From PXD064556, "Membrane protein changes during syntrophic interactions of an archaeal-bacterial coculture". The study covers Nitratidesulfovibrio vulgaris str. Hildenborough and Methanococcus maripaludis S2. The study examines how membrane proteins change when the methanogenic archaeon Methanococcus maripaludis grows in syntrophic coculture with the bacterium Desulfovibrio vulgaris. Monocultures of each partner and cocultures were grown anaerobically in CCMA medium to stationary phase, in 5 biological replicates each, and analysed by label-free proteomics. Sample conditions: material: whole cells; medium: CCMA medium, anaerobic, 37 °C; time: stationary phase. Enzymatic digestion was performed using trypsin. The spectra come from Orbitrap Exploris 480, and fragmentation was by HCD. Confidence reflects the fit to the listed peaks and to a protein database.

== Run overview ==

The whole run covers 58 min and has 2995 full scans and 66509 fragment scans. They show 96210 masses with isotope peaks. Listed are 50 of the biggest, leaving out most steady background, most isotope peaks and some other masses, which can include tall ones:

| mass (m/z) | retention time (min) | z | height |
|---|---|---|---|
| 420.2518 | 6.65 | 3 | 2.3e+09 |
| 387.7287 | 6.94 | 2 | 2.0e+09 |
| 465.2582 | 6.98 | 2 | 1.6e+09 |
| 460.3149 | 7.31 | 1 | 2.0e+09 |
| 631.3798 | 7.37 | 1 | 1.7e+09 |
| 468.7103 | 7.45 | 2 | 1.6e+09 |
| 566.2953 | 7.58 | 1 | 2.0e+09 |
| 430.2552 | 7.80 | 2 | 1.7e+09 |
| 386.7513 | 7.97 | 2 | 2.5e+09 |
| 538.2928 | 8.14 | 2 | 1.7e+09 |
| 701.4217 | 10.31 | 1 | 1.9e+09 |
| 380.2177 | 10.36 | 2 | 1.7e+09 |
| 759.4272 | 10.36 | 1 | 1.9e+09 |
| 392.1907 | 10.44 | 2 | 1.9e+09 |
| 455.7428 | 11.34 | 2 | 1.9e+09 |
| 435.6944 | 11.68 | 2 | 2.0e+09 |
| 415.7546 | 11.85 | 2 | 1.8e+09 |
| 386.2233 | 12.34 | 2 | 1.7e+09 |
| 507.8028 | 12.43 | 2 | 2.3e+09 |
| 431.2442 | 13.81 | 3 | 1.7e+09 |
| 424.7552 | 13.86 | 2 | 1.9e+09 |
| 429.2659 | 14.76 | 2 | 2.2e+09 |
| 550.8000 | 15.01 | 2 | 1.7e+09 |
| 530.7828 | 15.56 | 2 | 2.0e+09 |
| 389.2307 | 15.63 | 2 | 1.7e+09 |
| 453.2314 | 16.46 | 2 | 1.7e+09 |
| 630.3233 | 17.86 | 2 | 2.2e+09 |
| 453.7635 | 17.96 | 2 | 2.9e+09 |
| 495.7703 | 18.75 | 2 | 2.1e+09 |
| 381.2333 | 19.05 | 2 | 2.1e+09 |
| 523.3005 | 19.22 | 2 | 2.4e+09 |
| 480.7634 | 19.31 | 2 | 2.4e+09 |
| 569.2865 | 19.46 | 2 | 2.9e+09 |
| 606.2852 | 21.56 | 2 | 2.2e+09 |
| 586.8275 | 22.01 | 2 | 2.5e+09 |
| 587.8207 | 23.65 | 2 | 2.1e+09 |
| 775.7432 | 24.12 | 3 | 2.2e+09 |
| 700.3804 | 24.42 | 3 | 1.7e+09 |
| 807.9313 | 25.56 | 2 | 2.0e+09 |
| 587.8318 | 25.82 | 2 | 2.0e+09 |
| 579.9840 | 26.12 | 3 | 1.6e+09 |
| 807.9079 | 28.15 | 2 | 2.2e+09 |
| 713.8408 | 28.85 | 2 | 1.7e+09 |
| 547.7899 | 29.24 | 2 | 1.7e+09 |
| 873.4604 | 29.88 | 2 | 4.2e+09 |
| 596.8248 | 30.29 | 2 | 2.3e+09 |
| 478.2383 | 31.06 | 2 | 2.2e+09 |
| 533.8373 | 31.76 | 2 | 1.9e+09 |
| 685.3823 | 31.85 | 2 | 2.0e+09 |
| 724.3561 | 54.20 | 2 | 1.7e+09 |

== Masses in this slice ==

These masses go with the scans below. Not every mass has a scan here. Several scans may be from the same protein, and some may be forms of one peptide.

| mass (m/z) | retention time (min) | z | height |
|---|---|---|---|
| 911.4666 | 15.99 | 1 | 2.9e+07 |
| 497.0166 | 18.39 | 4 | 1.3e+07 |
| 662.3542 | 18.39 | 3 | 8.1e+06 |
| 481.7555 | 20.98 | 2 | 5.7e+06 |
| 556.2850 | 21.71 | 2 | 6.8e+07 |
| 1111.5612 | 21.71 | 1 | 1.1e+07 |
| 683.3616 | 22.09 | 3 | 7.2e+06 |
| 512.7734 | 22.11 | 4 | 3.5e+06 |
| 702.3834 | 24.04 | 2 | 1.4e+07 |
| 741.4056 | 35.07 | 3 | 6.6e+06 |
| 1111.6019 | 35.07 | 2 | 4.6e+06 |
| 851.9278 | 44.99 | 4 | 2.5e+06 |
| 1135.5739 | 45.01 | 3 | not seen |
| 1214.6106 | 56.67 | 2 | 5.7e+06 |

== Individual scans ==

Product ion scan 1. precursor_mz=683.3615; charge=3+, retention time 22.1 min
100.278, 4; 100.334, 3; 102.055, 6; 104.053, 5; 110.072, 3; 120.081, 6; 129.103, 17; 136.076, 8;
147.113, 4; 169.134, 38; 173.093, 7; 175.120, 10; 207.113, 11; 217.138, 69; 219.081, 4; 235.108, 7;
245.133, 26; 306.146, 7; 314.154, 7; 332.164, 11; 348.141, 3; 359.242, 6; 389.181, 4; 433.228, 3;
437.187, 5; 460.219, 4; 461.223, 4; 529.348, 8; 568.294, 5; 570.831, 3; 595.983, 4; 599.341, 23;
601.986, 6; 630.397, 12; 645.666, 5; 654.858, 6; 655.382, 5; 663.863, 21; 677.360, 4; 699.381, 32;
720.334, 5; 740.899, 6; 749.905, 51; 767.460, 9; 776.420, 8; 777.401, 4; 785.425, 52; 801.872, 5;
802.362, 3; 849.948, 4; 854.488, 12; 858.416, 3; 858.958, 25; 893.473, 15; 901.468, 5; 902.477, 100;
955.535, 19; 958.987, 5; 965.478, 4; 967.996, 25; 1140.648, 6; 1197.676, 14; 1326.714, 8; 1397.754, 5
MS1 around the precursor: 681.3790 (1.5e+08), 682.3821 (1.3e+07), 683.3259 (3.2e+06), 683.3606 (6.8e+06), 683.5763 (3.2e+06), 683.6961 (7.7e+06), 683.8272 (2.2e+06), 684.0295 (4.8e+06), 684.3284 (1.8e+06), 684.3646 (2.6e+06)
Putative IDs:
1) IMSFATAEGGKTSHTGILAR, 0.99
Marked peaks: 175.120 is y1; 359.242 is y3; 529.348 is y5; 630.397 is y6; 767.460 is y7; 854.488 is y8; 955.535 is y9; 1140.648 is y11; 570.831 is y11++; 1197.676 is y12; 599.341 is y12++; 1326.714 is y13; 663.863 is y13++; 1397.754 is y14; 699.381 is y14++; 749.905 is y15++; 785.425 is y16++; 858.958 is y17++; 902.477 is y18++; 601.986 is y18+++; 967.996 is y19++; 645.666 is y19+++; 245.133 is b2; 332.164 is b3; 654.858 is y13-H2O++; 740.899 is y15-H2O++; 776.420 is y16-H2O++; 849.948 is y17-H2O++; 893.473 is y18-H2O++; 958.987 is y19-H2O++; 314.154 is b3-H2O; 461.223 is b4-H2O; 217.138 is a2; 677.360 is precursor-H2O+++; 173.093 is AT internal; 207.113 is SF-CO internal; 219.081 is MS internal; 235.108 is SF internal; 306.146 is SFA internal; 437.187 is MSFA internal; 102.055 is immonium E; 104.053 is immonium M; 110.072 is immonium H; 120.081 is immonium F

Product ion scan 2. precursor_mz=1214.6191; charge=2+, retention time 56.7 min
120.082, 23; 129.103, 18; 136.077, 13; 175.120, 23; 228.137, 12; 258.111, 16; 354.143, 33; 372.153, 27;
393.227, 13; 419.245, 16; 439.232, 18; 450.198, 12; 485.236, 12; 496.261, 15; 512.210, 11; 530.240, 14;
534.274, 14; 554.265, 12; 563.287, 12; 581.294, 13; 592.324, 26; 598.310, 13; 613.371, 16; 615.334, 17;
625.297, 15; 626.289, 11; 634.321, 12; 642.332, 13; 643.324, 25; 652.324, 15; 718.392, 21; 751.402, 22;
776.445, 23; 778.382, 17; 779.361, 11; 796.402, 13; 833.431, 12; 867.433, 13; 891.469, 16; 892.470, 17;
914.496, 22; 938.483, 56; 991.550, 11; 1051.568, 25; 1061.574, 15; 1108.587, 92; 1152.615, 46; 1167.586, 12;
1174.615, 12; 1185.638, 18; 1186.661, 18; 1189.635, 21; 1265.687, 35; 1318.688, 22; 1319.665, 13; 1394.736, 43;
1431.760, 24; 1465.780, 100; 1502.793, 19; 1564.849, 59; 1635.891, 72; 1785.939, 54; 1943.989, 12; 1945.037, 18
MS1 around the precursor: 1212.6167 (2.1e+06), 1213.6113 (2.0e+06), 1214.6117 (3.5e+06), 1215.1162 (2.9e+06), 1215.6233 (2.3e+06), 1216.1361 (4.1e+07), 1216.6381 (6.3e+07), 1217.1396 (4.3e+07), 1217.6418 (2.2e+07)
Putative IDs:
1) EQNISAPWALEQAVDAIAQAFR, 0.99
Marked peaks: 175.120 is y1; 393.227 is y3; 592.324 is y5; 776.445 is y7; 891.469 is y8; 1061.574 is y10; 1189.635 is y11; 1318.688 is y12; 1431.760 is y13; 1502.793 is y14; 1785.939 is y16; 1943.989 is y18; 258.111 is b2; 372.153 is b3; 485.236 is b4; 354.143 is b3-H2O; 554.265 is b5-H2O; 625.297 is b6-H2O; 626.289 is b6-NH3; 120.082 is immonium F; 892.470 is y8 isotope

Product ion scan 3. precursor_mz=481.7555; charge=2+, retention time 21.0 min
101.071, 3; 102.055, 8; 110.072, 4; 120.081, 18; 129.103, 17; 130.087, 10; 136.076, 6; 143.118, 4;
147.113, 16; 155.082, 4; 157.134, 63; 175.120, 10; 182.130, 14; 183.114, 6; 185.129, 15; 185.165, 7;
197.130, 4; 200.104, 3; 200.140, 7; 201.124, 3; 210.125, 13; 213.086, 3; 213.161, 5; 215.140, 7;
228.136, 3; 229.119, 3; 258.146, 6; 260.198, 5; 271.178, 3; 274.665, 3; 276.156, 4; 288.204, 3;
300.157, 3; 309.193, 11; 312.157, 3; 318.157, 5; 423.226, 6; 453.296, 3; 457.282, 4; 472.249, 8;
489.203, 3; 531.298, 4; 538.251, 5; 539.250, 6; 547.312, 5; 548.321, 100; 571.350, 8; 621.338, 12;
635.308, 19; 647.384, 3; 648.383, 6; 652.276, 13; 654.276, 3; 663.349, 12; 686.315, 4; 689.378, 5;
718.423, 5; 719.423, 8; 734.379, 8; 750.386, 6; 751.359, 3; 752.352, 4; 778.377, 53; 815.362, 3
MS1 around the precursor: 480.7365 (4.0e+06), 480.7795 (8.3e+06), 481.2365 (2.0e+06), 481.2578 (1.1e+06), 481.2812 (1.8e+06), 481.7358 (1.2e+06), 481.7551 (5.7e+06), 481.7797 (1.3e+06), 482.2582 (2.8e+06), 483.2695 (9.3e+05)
Putative IDs:
1) AIDDPYIR, 0.99
Marked peaks: 175.120 is y1; 288.204 is y2; 548.321 is y4; 274.665 is y4++; 663.349 is y5; 778.377 is y6; 185.129 is b2; 300.157 is b3; 271.178 is y2-NH3; 531.298 is y4-NH3; 157.134 is a2; 201.124 is ID-CO internal; 213.086 is DP internal; 229.119 is ID internal; 136.076 is immonium Y

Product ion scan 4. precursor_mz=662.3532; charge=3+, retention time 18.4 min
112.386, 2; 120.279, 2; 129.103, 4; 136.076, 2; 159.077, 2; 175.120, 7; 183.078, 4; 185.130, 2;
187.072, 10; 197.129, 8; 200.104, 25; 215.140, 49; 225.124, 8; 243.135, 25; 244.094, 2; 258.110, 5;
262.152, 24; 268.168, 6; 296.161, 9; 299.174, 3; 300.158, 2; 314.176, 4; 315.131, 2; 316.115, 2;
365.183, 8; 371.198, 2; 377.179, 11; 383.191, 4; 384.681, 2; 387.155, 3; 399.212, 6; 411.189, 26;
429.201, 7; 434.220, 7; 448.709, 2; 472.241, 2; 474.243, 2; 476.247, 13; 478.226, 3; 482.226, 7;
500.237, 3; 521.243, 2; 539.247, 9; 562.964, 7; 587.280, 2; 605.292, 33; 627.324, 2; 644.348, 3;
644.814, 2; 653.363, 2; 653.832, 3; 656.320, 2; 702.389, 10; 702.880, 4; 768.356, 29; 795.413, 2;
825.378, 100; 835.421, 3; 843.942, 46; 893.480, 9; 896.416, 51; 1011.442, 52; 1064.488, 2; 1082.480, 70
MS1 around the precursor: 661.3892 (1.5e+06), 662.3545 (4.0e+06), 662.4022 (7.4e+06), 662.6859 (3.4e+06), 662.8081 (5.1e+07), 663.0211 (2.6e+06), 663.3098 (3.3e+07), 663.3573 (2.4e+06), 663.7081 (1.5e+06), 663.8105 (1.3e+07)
Putative IDs:
1) AQVPADLRDHAAIIDSHR, 0.90
Marked peaks: 175.120 is y1; 399.212 is y3; 627.324 is y5; 702.389 is y12++; 795.413 is y14++; 843.942 is y15++; 562.964 is y15+++; 893.480 is y16++; 200.104 is b2; 299.174 is b3; 835.421 is y15-NH3++; 183.078 is b2-NH3
Probably mixed in: ELADAGYEVDSR [z=2] - 243.135 is b2; 262.152 is y2; 377.179 is y3; 429.201 is b4; 476.247 is y4; 500.237 is b5; 605.292 is y5; 768.356 is y6; 825.378 is y7; 896.416 is y8; 1011.442 is y9; 1082.480 is y10

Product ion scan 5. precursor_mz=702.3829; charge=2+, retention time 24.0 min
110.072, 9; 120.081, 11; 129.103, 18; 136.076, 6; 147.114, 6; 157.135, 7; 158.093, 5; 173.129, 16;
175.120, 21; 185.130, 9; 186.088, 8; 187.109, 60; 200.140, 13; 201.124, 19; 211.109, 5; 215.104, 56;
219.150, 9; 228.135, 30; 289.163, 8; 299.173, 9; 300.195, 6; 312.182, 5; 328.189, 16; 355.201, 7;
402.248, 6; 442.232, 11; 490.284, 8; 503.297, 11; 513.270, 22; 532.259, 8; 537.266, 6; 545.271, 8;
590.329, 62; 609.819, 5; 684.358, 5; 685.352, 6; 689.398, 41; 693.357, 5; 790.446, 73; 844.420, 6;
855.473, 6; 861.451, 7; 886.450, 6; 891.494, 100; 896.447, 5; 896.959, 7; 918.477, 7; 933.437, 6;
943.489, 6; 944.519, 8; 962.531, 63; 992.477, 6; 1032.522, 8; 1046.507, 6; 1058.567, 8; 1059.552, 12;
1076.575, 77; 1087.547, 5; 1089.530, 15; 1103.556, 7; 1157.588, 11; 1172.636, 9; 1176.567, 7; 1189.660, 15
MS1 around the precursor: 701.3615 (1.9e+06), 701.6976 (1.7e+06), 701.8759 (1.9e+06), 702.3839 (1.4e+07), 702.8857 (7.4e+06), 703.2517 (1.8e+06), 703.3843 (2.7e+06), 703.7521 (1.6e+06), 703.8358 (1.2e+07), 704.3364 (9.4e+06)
Putative IDs:
1) DVLNATTVSTINR, 0.99
Marked peaks: 175.120 is y1; 289.163 is y2; 402.248 is y3; 503.297 is y4; 590.329 is y5; 689.398 is y6; 790.446 is y7; 891.494 is y8; 962.531 is y9; 1076.575 is y10; 1189.660 is y11; 215.104 is b2; 328.189 is b3; 442.232 is b4; 513.270 is b5; 158.093 is y1-NH3; 944.519 is y9-H2O; 1058.567 is y10-H2O; 1059.552 is y10-NH3; 1172.636 is y11-NH3; 187.109 is a2; 300.195 is a3; 173.129 is TV-CO internal; 186.088 is NA internal; 200.140 is LN-CO internal; 201.124 is TV internal; 228.135 is LN internal; 299.173 is LNA internal

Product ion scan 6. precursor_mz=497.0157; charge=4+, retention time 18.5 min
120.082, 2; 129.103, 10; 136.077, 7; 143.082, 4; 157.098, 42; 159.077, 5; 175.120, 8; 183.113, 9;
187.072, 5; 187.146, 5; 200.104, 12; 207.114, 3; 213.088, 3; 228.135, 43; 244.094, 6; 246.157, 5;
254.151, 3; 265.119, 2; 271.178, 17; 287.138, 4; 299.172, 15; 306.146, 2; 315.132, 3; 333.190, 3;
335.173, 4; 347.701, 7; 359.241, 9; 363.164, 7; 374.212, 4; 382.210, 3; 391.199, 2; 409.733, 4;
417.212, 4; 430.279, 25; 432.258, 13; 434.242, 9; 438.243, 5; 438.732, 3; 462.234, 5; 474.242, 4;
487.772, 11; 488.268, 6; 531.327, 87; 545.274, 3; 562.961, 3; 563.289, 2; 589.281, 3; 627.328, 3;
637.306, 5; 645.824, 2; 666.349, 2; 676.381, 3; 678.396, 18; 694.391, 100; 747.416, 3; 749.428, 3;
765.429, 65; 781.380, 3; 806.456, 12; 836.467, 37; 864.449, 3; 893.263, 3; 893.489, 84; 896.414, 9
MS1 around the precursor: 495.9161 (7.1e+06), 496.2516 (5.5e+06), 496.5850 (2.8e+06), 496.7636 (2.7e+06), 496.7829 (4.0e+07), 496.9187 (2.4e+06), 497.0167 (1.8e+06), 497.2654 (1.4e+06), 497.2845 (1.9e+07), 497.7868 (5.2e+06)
The same neutral mass as scan 4, at another charge and at about the same time. Recurring here: that scan's b2, b3, y1, y5, y15+++ and y16++.
Putative IDs:
1) AQVPADLRDHAAIIDSHR, 0.90
Marked peaks: 175.120 is y1; 627.328 is y5; 645.824 is y11++; 562.961 is y15+++; 893.489 is y16++; 200.104 is b2; 299.172 is b3; 271.178 is a3
Probably mixed in: VGAAYTALAR [z=2] - 157.098 is b2; 228.135 is b3; 246.157 is y2; 359.241 is y3; 430.279 is y4; 462.234 is b5; 531.327 is y5; 563.289 is b6; 694.391 is y6; 765.429 is y7; 836.467 is y8

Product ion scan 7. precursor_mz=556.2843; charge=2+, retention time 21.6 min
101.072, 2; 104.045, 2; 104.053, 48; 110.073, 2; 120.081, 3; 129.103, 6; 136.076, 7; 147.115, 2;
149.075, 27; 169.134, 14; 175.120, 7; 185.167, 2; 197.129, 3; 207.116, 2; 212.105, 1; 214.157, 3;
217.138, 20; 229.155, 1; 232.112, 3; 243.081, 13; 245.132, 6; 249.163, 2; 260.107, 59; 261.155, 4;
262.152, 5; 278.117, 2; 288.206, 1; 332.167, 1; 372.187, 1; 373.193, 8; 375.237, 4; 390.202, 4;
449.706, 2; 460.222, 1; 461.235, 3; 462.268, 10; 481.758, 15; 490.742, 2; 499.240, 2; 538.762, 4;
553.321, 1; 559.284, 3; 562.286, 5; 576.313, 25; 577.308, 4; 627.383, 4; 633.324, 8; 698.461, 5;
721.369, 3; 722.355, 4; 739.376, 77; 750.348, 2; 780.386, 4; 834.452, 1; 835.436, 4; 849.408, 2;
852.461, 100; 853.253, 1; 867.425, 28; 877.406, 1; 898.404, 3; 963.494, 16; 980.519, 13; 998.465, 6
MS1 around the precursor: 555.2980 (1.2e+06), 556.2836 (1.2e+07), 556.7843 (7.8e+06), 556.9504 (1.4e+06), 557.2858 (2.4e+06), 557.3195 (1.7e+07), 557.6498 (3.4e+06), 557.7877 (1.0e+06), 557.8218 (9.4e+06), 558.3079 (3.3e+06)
Relative to scan 1, the neutral mass is about 936.51 Da lighter. Recurring here: scan 1's b2 and b3. Shifted by that mass: that scan's y13 to 390.202 (y4 here), y14 to 461.235 (y5 here).
Putative IDs:
1) IMSFATAEGGK, 0.90
Marked peaks: 147.115 is y1; 261.155 is y3; 390.202 is y4; 461.235 is y5; 562.286 is y6; 633.324 is y7; 780.386 is y8; 867.425 is y9; 998.465 is y10; 245.132 is b2; 332.167 is b3; 722.355 is b7; 129.103 is y1-H2O; 372.187 is y4-H2O; 849.408 is y9-H2O; 217.138 is a2; 104.053 is immonium M; 120.081 is immonium F
Probably mixed in: MQIYNSLSR [z=2] - 175.120 is y1; 260.107 is b2; 262.152 is y2; 373.193 is b3; 375.237 is y3; 462.268 is y4; 576.313 is y5; 739.376 is y6; 852.461 is y7; 980.519 is y8

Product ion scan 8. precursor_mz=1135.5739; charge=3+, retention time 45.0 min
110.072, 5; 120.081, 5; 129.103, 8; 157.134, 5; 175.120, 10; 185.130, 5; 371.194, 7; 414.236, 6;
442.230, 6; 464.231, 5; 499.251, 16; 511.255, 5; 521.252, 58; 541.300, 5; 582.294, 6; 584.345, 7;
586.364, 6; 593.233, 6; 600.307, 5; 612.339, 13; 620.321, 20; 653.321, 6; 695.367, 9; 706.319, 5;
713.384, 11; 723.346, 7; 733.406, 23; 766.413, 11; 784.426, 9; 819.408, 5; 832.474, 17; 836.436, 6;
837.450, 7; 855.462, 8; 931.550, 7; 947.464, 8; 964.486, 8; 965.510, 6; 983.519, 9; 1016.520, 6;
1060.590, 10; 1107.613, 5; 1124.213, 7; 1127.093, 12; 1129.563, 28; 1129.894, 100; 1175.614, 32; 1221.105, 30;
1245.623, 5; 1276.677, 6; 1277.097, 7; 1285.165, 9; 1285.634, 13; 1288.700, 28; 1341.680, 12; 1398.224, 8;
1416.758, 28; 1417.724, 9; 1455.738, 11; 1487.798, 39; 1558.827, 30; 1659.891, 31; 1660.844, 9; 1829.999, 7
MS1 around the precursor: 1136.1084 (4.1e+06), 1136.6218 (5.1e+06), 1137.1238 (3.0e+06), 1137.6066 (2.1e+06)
Putative IDs:
1) QSAAHDIIQPGAAESEVARLDEAAAQVASDLDR, 0.60
Marked peaks: 175.120 is y1; 1245.623 is y12; 1221.105 is y24++; 1341.680 is y26++; 1398.224 is y27++; 1455.738 is y28++; 723.346 is b7; 836.436 is b8; 964.486 is b9; 593.233 is b6-NH3; 706.319 is b7-NH3; 819.408 is b8-NH3; 947.464 is b9-NH3; 1129.563 is precursor-H2O+++; 1129.894 is precursor-NH3+++; 110.072 is immonium H
Probably mixed in: ALADAGLTAAQIDEVVLVGGMTR [z=2] - 185.130 is b2; 371.194 is b4; 442.230 is b5; 464.231 is y4; 499.251 is b6; 521.252 is y5; 612.339 is b7; 620.321 is y6; 713.384 is b8; 733.406 is y7; 784.426 is b9; 832.474 is y8; 855.462 is b10; 931.550 is y9; 983.519 is b11; 1060.590 is y10; 1175.614 is y11; 1288.700 is y12; 1416.758 is y13; 1487.798 is y14; 1659.891 is y16; 1829.999 is y18

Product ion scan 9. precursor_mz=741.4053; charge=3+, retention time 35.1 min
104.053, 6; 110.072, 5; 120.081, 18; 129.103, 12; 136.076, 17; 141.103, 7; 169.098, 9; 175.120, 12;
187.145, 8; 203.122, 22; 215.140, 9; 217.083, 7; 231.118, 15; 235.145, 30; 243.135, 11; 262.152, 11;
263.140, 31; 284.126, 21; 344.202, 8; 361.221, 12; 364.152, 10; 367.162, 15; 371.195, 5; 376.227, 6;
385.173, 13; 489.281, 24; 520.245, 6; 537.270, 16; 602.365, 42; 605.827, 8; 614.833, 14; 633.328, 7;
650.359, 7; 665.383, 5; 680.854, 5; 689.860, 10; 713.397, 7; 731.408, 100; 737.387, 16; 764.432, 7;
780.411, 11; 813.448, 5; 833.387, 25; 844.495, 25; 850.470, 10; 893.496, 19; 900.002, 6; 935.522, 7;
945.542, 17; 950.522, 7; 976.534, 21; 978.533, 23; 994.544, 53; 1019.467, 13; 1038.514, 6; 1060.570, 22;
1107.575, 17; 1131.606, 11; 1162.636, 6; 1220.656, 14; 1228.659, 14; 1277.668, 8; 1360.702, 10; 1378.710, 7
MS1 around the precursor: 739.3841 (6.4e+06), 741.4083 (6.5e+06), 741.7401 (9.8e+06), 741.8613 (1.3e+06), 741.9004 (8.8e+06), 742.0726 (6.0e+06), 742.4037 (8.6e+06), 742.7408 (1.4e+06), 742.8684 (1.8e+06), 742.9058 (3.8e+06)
Putative IDs:
1) MVLLAHDLTPADTIELQVSR, 0.99
Marked peaks: 175.120 is y1; 262.152 is y2; 361.221 is y3; 489.281 is y4; 602.365 is y5; 731.408 is y6; 844.495 is y7; 945.542 is y8; 1060.570 is y9; 1131.606 is y10; 1228.659 is y11; 614.833 is y11++; 231.118 is b2; 344.202 is b3; 665.383 is b6; 780.411 is b7; 893.496 is b8; 994.544 is b9; 1162.636 is b11; 1277.668 is b12; 1378.710 is b13; 689.860 is b13++; 713.397 is y6-H2O; 605.827 is y11-H2O++; 976.534 is b9-H2O; 1360.702 is b13-H2O; 680.854 is b13-H2O++; 203.122 is a2; 141.103 is PA-CO internal; 169.098 is PA internal; 187.145 is LT-CO internal; 215.140 is LT internal; 217.083 is DT internal; 243.135 is IE internal; 284.126 is PAD internal; 371.195 is ELQ internal; 385.173 is TPAD internal; 104.053 is immonium M; 110.072 is immonium H
Probably mixed in: YVIEGALSIKDQF [z=2] - 263.140 is b2; 376.227 is b3; 537.270 is y4; 633.328 is b6; 650.359 is y5; 737.387 is y6; 850.470 is y7; 978.533 is y9; 1107.575 is y10; 1220.656 is y11

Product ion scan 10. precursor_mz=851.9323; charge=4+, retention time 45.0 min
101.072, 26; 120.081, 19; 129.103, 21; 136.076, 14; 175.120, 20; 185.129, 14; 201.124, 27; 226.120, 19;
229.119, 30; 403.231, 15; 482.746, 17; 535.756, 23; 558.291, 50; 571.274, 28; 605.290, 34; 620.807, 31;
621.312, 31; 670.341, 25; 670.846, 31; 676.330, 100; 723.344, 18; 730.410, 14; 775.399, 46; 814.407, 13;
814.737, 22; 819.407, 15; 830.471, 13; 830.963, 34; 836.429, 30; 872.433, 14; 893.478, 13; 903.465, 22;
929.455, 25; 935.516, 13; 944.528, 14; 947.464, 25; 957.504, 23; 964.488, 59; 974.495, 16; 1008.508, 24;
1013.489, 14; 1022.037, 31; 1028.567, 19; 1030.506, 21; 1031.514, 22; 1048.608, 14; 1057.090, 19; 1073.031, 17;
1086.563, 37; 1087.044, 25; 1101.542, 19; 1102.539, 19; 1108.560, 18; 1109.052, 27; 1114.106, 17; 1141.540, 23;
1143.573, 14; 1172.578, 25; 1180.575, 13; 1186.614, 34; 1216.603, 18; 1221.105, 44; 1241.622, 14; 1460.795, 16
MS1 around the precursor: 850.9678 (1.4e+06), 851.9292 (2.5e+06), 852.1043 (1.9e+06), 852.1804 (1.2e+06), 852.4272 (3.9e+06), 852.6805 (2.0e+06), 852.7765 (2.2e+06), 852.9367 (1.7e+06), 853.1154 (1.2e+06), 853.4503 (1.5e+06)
Putative IDs:
1) QSAAHDIIQPGAAESEVARLDEAAAQVASDLDR, 0.90
Marked peaks: 175.120 is y1; 403.231 is y3; 605.290 is y5; 676.330 is y6; 775.399 is y7; 903.465 is y8; 974.495 is y9; 1008.508 is y19++; 1073.031 is y20++; 1172.578 is y23++; 1221.105 is y24++; 814.407 is y24+++; 723.344 is b7; 836.429 is b8; 964.488 is b9; 482.746 is b9++; 1180.575 is b23++; 819.407 is b8-NH3; 947.464 is b9-NH3; 1101.542 is b11-NH3; 101.072 is a1; 226.120 is PGA internal; 814.737 is y24+++ isotope; 1102.539 is b11-NH3 isotope

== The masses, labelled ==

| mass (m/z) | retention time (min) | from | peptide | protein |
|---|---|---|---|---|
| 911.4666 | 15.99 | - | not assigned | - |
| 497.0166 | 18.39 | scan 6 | AQVPADLRDHAAIIDSHR | ptsI |
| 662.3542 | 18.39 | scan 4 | AQVPADLRDHAAIIDSHR | ptsI |
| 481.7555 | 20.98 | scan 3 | AIDDPYIR | ptsI |
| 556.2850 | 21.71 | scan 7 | IMSFATAEGGK | ptsI |
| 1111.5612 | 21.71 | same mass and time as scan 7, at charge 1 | IMSFATAEGGK | ptsI |
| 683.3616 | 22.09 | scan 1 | IMSFATAEGGKTSHTGILAR | ptsI |
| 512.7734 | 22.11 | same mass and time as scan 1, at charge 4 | IMSFATAEGGKTSHTGILAR | ptsI |
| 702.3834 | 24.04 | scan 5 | DVLNATTVSTINR | ptsI |
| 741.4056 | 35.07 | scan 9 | MVLLAHDLTPADTIELQVSR | ptsI |
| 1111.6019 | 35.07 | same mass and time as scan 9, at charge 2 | MVLLAHDLTPADTIELQVSR | ptsI |
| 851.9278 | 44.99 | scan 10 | QSAAHDIIQPGAAESEVARLDEAAAQVASDLDR | ptsI |
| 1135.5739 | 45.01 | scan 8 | QSAAHDIIQPGAAESEVARLDEAAAQVASDLDR (uncertain) | ptsI, if the peptide is right |
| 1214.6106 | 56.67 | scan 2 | EQNISAPWALEQAVDAIAQAFR | ptsI |

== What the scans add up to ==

- Scans 1, 2, 3, 4, 5, 6, 7, 9 and 10: 8 peptides of Phosphoenolpyruvate-protein phosphotransferase (ptsI, Q72DV0, Nitratidesulfovibrio vulgaris). These scans cover residues 28-60, 63-80, 98-127, 158-197 and 553-565 of its 590 residues. Scan 8 may belong here too.